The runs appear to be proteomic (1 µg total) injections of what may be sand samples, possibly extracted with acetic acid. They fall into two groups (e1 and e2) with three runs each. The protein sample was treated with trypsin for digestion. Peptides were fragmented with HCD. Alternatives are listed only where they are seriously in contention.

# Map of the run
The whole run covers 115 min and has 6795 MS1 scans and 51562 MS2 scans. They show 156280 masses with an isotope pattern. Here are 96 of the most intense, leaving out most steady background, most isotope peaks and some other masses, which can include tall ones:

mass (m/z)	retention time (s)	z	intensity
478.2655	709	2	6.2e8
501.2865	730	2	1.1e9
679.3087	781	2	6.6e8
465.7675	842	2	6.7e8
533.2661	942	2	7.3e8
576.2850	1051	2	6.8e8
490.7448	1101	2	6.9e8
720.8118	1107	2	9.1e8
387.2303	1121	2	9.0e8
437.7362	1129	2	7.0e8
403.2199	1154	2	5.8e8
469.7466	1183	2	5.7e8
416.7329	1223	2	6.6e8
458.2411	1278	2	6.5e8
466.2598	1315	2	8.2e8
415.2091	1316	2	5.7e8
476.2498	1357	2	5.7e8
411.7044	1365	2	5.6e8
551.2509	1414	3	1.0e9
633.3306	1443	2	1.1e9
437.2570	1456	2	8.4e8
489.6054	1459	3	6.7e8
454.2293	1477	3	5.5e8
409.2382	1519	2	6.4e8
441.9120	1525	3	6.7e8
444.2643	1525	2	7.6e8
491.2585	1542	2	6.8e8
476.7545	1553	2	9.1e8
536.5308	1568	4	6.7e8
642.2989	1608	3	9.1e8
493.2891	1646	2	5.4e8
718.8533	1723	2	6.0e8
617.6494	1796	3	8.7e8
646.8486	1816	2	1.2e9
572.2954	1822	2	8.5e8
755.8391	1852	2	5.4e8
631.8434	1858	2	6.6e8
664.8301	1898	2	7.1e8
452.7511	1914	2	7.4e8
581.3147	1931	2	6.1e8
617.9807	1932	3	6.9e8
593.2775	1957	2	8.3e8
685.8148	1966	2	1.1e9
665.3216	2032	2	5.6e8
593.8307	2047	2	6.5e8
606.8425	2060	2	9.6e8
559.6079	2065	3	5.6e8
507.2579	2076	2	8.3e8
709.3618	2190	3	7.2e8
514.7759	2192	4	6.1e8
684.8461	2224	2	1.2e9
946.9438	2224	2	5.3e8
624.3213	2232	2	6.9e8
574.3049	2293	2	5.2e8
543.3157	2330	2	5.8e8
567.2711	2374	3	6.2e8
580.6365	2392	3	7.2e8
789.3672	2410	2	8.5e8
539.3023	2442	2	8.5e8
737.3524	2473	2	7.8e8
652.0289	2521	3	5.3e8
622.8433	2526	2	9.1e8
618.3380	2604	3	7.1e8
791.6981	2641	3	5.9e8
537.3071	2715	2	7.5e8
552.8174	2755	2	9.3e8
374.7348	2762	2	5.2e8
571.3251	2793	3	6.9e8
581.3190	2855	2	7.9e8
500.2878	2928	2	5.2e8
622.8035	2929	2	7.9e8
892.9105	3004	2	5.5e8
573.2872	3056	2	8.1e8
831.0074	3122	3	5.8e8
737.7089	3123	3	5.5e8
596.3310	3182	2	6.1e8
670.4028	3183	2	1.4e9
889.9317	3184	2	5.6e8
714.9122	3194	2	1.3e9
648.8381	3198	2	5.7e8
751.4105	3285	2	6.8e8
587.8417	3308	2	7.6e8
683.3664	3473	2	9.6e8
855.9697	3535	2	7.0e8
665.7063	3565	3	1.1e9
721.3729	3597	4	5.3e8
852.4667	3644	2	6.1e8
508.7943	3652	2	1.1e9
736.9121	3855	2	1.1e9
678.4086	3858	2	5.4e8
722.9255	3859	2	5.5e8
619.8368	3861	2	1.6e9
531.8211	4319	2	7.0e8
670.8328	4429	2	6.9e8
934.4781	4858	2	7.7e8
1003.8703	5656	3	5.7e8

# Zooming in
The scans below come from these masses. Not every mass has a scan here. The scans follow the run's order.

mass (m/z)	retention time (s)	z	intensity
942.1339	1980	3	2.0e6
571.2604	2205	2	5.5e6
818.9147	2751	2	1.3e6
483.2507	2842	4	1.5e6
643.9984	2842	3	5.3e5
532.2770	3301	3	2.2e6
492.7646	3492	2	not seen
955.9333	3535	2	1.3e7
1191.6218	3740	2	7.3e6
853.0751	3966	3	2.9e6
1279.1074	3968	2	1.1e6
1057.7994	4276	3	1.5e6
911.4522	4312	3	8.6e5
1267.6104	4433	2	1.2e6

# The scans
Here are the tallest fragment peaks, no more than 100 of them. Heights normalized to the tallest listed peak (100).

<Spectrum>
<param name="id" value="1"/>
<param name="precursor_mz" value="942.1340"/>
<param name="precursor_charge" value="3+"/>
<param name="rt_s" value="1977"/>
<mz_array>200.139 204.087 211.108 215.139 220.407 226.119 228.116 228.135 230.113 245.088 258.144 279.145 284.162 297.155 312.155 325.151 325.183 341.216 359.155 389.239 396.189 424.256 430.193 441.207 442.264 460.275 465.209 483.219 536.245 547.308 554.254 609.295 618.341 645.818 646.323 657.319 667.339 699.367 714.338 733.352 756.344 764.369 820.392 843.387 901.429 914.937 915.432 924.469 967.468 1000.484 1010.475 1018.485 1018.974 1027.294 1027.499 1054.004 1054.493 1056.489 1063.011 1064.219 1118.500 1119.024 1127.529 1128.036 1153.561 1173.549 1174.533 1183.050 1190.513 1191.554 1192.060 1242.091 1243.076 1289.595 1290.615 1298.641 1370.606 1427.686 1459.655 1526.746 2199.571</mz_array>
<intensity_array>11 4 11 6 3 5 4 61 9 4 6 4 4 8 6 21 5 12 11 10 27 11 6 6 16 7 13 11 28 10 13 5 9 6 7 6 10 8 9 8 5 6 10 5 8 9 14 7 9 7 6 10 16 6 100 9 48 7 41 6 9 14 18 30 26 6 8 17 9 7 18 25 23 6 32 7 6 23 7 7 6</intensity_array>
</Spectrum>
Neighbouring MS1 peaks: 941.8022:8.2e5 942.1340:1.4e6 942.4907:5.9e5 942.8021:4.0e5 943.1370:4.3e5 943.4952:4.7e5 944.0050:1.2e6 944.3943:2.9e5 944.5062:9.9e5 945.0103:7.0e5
Likeliest peptide: LNLTQEAPQNTSVHHVSFSSGGASAQR via the M+1 peak
P(correct): 99%
Peak identities:
646.323	y7
733.352	y8
820.392	y9
967.468	y10
1054.493	y11
1153.561	y12
1290.615	y13
645.818	y13++
1427.686	y14
714.338	y14++
1526.746	y15
914.937	y18++
1027.499	y20++
1063.011	y21++
1127.529	y22++
1191.554	y23++
1242.091	y24++
1298.641	y25++
228.135	b2
341.216	b3
442.264	b4
699.367	b6
1018.485	y20-H2O++
1018.974	y20-NH3++
1054.004	y21-H2O++
1119.024	y22-NH3++
1183.050	y23-NH3++
211.108	b2-NH3
424.256	b4-H2O
1173.549	b23-NH3++
200.139	a2
215.139	int. LT
226.119	int. PQ
230.113	int. TQ
297.155	int. APQ
359.155	int. TQE
430.193	int. TQEA
441.207	int. PQNT
915.432	y18++ 13C
1128.036	y22++ 13C
1192.060	y23++ 13C

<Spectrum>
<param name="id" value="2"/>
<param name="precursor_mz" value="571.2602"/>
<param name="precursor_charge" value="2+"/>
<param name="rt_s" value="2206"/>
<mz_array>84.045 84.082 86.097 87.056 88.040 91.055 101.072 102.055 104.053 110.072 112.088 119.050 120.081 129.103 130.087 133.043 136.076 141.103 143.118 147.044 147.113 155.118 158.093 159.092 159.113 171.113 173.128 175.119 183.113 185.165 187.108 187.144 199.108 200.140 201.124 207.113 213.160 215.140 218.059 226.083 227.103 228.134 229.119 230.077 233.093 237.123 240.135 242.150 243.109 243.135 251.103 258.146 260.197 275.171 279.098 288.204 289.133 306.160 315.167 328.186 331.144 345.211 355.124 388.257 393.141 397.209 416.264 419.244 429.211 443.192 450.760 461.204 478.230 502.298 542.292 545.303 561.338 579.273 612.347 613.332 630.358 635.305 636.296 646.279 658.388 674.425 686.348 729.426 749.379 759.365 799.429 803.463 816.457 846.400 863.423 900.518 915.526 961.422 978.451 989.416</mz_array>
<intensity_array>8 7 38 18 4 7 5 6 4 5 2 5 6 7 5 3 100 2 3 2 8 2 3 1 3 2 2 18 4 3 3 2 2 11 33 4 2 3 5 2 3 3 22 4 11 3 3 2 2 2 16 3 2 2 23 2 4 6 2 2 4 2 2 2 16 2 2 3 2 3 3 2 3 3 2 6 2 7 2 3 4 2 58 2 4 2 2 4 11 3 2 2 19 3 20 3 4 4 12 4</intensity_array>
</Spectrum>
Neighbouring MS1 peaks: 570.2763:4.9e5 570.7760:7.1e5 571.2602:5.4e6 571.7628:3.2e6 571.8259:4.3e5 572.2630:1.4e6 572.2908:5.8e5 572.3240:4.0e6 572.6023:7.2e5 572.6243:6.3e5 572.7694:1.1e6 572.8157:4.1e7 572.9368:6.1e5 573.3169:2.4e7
Likeliest peptide: YDNIGC(+57.02)IMR
P(correct): 99%
Peak identities:
175.119	y1
306.160	y2
419.244	y3
579.273	y4
636.296	y5
749.379	y6
863.423	y7
978.451	y8
279.098	b2
393.141	b3
158.093	y1-NH3
289.133	y2-NH3
846.400	y7-NH3
961.422	y8-NH3
251.103	a2
143.118	int. IG-CO
171.113	int. IG
200.140	int. NI-CO
218.059	int. GC(+57.02)
228.134	int. NI
230.077	int. DN
331.144	int. IGC(+57.02)
86.097	imm L/I
87.056	imm N
88.040	imm D
104.053	imm M
112.088	imm R-NH3
133.043	imm C(cam)
136.076	imm Y

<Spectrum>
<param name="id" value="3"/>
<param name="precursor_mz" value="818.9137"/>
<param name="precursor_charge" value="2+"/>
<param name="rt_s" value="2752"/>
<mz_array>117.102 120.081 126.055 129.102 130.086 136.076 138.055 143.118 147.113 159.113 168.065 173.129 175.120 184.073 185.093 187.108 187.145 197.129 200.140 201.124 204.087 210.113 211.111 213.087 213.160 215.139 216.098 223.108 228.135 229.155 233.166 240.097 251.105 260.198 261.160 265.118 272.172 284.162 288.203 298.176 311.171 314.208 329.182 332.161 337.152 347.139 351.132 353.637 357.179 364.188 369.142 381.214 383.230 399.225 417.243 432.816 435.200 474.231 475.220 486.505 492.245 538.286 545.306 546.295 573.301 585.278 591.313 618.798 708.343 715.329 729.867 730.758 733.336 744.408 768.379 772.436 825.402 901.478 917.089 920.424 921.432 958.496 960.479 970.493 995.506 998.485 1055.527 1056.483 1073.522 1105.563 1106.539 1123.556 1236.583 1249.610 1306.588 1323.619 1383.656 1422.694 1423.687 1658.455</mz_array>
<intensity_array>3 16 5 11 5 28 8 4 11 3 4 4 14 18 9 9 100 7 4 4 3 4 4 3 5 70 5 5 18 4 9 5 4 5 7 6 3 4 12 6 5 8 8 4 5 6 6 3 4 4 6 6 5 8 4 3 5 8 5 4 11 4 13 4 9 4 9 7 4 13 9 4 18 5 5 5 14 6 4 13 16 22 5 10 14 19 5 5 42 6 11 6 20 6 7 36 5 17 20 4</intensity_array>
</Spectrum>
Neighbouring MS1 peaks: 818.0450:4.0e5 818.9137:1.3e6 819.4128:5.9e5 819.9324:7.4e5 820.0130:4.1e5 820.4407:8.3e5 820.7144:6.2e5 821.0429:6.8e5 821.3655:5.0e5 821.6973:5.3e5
Likeliest peptide: TIVSYN(+0.98)GENLQELR
P(correct): 99%
Peak identities:
175.120	y1
288.203	y2
417.243	y3
545.306	y4
772.436	y6
901.478	y7
958.496	y8
1073.522	y9
1236.583	y10
618.798	y10++
1323.619	y11
1422.694	y12
215.139	b2
314.208	b3
1306.588	y11-NH3
197.129	b2-H2O
383.230	b4-H2O
546.295	b5-H2O
187.145	a2
159.113	int. VS-CO
187.108	int. VS
200.140	int. NL-CO
213.160	int. IV
223.108	int. SY-CO
228.135	int. NL
251.105	int. SY
357.179	int. ENL
136.076	imm Y
1423.687	y12 13C

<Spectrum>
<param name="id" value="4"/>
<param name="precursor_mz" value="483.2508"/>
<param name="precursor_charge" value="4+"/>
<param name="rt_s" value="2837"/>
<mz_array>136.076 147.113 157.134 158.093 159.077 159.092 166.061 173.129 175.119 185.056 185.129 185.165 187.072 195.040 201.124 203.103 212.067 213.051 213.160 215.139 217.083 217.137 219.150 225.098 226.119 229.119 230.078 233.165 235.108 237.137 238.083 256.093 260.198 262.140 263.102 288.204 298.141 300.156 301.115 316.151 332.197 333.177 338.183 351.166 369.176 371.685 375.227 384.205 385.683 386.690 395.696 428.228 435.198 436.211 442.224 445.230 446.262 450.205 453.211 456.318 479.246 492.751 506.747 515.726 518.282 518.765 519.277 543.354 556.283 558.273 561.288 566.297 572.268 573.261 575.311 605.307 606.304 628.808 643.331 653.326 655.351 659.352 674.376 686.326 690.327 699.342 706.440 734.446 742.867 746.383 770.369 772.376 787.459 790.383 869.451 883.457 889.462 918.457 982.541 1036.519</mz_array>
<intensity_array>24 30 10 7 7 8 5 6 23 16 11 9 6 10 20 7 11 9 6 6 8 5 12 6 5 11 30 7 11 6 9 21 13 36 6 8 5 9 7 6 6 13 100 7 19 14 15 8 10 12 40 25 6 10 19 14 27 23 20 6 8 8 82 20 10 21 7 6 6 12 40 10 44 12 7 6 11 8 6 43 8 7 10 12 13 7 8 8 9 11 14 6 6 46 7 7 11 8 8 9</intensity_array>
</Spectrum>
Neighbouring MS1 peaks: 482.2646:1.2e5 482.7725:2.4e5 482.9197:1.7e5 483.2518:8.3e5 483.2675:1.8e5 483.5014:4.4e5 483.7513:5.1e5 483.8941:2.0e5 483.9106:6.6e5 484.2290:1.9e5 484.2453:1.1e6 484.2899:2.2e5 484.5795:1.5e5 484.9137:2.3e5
Likeliest peptide: ISERPYHEMLLDAIDK
P(correct): 99%
Peak identities:
147.113	y1
262.140	y2
375.227	y3
446.262	y4
561.288	y5
674.376	y6
787.459	y7
606.304	y15+++
201.124	b2
746.383	b6
442.224	b7++
506.747	b8++
572.268	b9++
628.808	b10++
742.867	b12++
566.297	b5-NH3
173.129	a2
300.156	int. LDA
136.076	imm Y

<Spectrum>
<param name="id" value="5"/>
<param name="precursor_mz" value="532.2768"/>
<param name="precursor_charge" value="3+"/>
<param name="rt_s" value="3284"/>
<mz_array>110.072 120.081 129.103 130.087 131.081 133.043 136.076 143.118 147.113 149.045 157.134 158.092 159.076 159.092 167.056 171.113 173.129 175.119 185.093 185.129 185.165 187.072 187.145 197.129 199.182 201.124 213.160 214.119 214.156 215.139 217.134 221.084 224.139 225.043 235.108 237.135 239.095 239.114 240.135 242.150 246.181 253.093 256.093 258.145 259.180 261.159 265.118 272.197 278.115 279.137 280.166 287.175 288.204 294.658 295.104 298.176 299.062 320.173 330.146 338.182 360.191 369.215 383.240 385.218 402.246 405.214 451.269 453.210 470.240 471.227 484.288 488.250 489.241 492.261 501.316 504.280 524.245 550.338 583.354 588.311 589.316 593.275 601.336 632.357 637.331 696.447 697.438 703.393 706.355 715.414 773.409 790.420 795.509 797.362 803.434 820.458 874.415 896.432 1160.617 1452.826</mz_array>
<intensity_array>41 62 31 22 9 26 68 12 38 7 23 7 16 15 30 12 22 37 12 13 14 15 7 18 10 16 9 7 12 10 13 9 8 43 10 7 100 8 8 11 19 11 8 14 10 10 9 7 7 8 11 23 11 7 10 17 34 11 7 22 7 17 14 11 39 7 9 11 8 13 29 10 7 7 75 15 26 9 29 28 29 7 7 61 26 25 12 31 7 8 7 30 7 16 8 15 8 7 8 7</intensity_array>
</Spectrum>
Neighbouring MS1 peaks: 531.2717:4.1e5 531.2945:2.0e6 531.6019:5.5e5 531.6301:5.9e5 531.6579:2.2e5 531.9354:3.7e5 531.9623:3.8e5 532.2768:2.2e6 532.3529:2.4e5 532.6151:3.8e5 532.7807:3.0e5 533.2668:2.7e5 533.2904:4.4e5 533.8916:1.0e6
Likeliest peptide: QIYTLGESAMVNLR
P(correct): 90%
Peak identities:
175.119	y1
288.204	y2
402.246	y3
501.316	y4
632.357	y5
703.393	y6
790.420	y7
242.150	b2
405.214	b3
158.092	y1-NH3
385.218	y3-NH3
484.288	y4-NH3
224.139	b2-H2O
488.250	b4-H2O
601.336	b5-H2O
214.156	a2
136.076	imm Y

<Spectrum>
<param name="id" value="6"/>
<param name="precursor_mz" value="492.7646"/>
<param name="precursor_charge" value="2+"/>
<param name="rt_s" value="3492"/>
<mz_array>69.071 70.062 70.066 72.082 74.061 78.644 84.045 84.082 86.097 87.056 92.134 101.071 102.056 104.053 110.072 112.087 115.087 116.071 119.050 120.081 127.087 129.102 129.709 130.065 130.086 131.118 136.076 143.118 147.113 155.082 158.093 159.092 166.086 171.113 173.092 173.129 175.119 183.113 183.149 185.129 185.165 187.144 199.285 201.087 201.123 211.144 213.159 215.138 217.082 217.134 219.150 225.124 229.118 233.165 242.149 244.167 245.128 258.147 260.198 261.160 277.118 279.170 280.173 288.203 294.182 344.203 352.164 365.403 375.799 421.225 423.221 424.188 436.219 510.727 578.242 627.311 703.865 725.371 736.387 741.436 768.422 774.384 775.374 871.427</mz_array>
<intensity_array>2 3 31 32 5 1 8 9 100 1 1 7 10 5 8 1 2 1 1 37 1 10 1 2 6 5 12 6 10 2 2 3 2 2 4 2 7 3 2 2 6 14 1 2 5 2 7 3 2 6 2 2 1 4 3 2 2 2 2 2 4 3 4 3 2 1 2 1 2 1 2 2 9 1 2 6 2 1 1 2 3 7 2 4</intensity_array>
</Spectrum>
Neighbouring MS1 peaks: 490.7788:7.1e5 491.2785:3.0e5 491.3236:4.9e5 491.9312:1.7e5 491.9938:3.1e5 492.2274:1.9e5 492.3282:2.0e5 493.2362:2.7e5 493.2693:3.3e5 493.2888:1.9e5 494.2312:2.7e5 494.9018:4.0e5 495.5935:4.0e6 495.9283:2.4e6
Likeliest peptide: IPFGFFEK
P(correct): 90%
Peak identities:
147.113	y1
423.221	y3
627.311	y5
774.384	y6
871.427	y7
436.219	y7++
211.144	b2
129.102	y1-H2O
130.086	y1-NH3
258.147	y2-H2O
183.149	a2
217.134	int. PF-CO
245.128	int. PF
277.118	int. FE
352.164	int. FGF
424.188	int. FFE
70.066	imm P
84.045	imm E-H2O
84.082	imm K-NH3
86.097	imm L/I
102.056	imm E
120.081	imm F

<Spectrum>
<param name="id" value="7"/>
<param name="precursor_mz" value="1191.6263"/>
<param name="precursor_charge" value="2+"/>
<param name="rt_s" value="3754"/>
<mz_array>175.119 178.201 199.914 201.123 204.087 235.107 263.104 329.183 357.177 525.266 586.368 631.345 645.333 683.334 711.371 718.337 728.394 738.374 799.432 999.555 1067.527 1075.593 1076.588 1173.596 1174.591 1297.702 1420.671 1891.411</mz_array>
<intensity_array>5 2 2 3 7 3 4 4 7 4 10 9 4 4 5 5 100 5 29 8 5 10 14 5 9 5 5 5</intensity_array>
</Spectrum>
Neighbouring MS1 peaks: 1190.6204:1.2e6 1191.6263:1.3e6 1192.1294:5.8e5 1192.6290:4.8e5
Likeliest peptide: LENAAGTVESLANLTVAPPTTQGK
P(correct): 90%
Peak identities:
631.345	y6
728.394	y7
799.432	y8
999.555	y10
1297.702	y13
357.177	b3
711.371	y7-NH3
738.374	b8-H2O
1067.527	b11-H2O
329.183	a3
201.123	int. TV
525.266	int. PPTTQ

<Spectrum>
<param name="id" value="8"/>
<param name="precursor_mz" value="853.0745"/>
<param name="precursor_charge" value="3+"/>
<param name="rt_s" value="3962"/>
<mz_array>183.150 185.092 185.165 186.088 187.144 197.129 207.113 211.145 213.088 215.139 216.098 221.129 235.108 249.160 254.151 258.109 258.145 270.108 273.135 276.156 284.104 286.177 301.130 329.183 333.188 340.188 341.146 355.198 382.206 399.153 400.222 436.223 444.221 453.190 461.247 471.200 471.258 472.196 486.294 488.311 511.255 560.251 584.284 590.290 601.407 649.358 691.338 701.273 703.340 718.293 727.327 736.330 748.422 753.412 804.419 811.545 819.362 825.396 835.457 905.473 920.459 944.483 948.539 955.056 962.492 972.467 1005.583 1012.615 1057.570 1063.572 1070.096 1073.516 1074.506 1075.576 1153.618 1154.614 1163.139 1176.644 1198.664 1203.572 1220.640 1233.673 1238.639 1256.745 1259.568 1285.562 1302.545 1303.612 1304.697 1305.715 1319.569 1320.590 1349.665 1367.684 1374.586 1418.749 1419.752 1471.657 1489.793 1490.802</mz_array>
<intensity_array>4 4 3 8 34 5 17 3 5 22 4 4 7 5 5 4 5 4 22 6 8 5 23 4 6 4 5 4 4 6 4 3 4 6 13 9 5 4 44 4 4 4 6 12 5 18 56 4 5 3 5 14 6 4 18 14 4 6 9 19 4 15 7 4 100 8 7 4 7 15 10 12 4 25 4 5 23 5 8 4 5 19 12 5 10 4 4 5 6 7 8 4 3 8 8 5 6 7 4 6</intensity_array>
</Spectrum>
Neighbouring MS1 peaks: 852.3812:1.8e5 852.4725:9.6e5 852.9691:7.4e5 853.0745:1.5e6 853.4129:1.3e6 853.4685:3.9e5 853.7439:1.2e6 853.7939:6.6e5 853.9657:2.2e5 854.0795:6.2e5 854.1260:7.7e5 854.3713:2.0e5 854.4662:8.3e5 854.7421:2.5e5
Likeliest peptide: NWSTITNMNGAEYIGTITEQSAR
P(correct): 99%
Peak identities:
333.188	y3
461.247	y4
590.290	y5
691.338	y6
804.419	y7
905.473	y8
962.492	y9
1075.576	y10
1238.639	y11
1367.684	y12
301.130	b2
703.340	b6
1319.569	b12
444.221	y4-NH3
944.483	y9-H2O
1057.570	y10-H2O
1220.640	y11-H2O
1349.665	y12-H2O
284.104	b2-NH3
471.200	b4-H2O
584.284	b5-H2O
1302.545	b12-NH3
273.135	a2
187.144	int. TI-CO
197.129	int. TI-H2O
215.139	int. TI
216.098	int. TN
258.109	int. EQ
329.183	int. ITN

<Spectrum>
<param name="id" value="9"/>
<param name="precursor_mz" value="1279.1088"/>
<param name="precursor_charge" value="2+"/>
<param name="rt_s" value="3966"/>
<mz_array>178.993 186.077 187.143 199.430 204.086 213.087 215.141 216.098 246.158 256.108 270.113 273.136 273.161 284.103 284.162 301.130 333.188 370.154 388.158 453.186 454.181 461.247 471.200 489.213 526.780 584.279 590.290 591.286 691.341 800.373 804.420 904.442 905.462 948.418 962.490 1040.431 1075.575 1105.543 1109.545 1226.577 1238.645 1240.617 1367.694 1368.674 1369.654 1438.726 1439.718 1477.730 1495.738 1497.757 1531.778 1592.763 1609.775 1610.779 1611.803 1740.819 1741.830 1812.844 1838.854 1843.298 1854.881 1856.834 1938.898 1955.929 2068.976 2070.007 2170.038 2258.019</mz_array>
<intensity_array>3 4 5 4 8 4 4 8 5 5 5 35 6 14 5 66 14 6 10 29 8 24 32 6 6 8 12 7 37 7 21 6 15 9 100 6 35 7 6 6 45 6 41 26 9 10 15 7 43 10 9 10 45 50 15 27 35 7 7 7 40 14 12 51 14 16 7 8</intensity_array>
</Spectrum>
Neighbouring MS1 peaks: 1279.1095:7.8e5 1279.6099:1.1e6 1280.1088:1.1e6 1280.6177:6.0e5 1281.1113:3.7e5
Same neutral mass as scan 8, at another charge and at about the same time. Shared peaks include that scan's y5, y6, y7, y8, y9, y10, y11 and y12.
Likeliest peptide: NWSTITNMNGAEYIGTITEQSAR
P(correct): 99%
Peak identities:
246.158	y2
333.188	y3
461.247	y4
590.290	y5
691.341	y6
804.420	y7
905.462	y8
962.490	y9
1075.575	y10
1238.645	y11
1367.694	y12
1438.726	y13
1495.738	y14
1609.775	y15
1740.819	y16
1854.881	y17
1955.929	y18
2068.976	y19
2170.038	y20
301.130	b2
388.158	b3
489.213	b4
948.418	b8
1477.730	y14-H2O
1592.763	y15-NH3
1938.898	y18-NH3
284.103	b2-NH3
370.154	b3-H2O
471.200	b4-H2O
584.279	b5-H2O
800.373	b7-NH3
273.136	a2
187.143	int. TI-CO
215.141	int. TI
216.098	int. TN
1439.718	y13 13C
1610.779	y15 13C
1741.830	y16 13C

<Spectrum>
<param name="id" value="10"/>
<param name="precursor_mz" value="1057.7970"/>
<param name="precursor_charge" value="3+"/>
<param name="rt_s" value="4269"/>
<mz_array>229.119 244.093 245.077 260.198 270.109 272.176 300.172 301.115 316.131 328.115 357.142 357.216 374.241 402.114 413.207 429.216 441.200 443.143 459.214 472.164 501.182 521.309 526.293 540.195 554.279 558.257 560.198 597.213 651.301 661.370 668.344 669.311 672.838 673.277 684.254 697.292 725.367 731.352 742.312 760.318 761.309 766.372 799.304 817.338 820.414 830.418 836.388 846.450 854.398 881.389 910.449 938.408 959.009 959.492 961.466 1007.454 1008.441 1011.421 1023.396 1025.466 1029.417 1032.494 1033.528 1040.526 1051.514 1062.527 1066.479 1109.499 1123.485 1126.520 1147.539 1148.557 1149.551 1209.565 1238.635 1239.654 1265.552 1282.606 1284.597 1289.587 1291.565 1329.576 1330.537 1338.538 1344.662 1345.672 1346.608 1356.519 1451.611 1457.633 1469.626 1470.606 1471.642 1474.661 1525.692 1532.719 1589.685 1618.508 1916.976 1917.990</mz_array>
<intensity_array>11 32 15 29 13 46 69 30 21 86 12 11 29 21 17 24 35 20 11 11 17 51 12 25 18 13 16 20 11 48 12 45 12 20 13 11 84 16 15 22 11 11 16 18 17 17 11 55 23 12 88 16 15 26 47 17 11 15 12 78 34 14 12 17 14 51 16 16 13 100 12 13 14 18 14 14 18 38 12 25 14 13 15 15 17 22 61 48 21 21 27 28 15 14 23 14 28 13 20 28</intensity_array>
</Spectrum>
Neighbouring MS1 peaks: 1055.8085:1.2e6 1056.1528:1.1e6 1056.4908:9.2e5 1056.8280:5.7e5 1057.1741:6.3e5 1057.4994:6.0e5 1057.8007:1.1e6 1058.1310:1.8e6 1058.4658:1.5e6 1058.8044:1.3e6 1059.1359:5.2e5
Likeliest peptide: LWEEDSGPDPDDLLDQGYTDGQGM(+15.99)FNLK
P(correct): 99%
Peak identities:
260.198	y2
374.241	y3
521.309	y4
668.344	y5
725.367	y6
910.449	y8
1025.466	y9
1126.520	y10
1289.587	y11
1346.608	y12
1474.661	y13
1589.685	y14
300.172	b2
429.216	b3
558.257	b4
673.277	b5
760.318	b6
817.338	b7
1029.417	b9
1356.519	b12
1469.626	b13
357.216	y3-NH3
661.370	y6-CH4SO
836.388	y7-NH3
846.450	y8-CH4SO
1007.454	y9-H2O
1008.441	y9-NH3
1062.527	y10-CH4SO
1109.499	y10-NH3
1282.606	y12-CH4SO
1329.576	y12-NH3
1457.633	y13-NH3
1525.692	y14-CH4SO
742.312	b6-H2O
1011.421	b9-H2O
1451.611	b13-H2O
272.176	a2
229.119	int. DL
244.093	int. DQ
245.077	int. ED
270.109	int. GPD
301.115	int. DQG
316.131	int. WE
328.115	int. DPD
357.142	int. DSGP
441.200	int. PDDL
443.143	int. DPDD
540.195	int. PDPDD
554.279	int. PDDLL
560.198	int. WEED
669.311	int. PDDLLD

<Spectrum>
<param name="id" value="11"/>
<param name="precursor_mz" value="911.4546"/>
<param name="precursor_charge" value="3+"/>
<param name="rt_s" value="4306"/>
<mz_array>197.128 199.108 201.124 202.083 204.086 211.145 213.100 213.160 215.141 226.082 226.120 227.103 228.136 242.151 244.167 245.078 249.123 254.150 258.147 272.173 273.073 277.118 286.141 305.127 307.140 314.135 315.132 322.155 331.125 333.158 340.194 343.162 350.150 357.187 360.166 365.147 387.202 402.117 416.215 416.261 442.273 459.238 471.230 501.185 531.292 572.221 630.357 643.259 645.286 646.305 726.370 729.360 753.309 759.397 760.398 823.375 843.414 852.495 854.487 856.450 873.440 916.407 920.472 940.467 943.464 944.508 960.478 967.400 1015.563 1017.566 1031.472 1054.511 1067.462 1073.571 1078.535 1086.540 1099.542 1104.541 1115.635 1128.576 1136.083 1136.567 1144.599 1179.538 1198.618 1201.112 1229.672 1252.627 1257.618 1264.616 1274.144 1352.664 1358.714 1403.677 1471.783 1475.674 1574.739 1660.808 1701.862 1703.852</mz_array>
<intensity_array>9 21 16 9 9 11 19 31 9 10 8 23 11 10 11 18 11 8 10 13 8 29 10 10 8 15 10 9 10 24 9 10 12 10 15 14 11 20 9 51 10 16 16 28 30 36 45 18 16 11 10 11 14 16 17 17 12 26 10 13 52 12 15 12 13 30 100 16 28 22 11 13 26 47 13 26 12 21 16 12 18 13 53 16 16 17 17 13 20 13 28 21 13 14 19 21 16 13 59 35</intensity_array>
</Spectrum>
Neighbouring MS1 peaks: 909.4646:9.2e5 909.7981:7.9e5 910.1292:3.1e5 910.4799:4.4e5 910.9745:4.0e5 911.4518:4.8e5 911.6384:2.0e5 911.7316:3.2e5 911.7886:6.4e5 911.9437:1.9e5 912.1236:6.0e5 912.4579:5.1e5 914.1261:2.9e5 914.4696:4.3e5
Likeliest peptide: GQFEVSVFHPTDMIALSNEVDIQR
P(correct): 99%
Peak identities:
416.261	y3
531.292	y4
630.357	y5
759.397	y6
873.440	y7
960.478	y8
1073.571	y9
1144.599	y10
1701.862	y15
1086.540	y19++
1136.083	y20++
1274.144	y22++
333.158	b3
1475.674	b13
943.464	y8-NH3
729.360	b7-H2O
314.135	int. PTD
331.125	int. SNE
343.162	int. NEV

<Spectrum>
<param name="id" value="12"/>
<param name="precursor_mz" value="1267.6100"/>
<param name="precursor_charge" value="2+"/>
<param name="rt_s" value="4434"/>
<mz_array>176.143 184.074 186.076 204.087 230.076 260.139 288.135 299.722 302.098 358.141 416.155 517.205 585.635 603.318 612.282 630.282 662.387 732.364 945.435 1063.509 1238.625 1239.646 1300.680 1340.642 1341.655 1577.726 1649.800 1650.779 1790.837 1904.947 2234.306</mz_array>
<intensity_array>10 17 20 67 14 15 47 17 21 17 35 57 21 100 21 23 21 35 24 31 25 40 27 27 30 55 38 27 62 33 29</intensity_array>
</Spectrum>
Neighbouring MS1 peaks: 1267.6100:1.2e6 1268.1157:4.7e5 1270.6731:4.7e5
Likeliest peptide: TWNDIIAAASTNDSVLEEPEMVK via the M+1 peak
P(correct): 90%
Peak identities:
603.318	y5
732.364	y6
1577.726	y14
1790.837	y17
288.135	b2
517.205	b4
630.282	b5
612.282	b5-H2O
260.139	a2
230.076	int. ND
358.141	int. PEM
416.155	int. WND

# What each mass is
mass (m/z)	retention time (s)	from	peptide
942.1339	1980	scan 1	LNLTQEAPQNTSVHHVSFSSGGASAQR via the M+1 peak
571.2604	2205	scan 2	YDNIGC(+57.02)IMR
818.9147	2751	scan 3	TIVSYN(+0.98)GENLQELR
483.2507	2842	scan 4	ISERPYHEMLLDAIDK
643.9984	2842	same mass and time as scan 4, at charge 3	ISERPYHEMLLDAIDK
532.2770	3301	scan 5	QIYTLGESAMVNLR
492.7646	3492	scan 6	IPFGFFEK
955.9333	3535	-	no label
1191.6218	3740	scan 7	LENAAGTVESLANLTVAPPTTQGK
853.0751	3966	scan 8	NWSTITNMNGAEYIGTITEQSAR
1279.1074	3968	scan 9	NWSTITNMNGAEYIGTITEQSAR
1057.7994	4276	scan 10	LWEEDSGPDPDDLLDQGYTDGQGM(+15.99)FNLK
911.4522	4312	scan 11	GQFEVSVFHPTDMIALSNEVDIQR
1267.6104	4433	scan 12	TWNDIIAAASTNDSVLEEPEMVK via the M+1 peak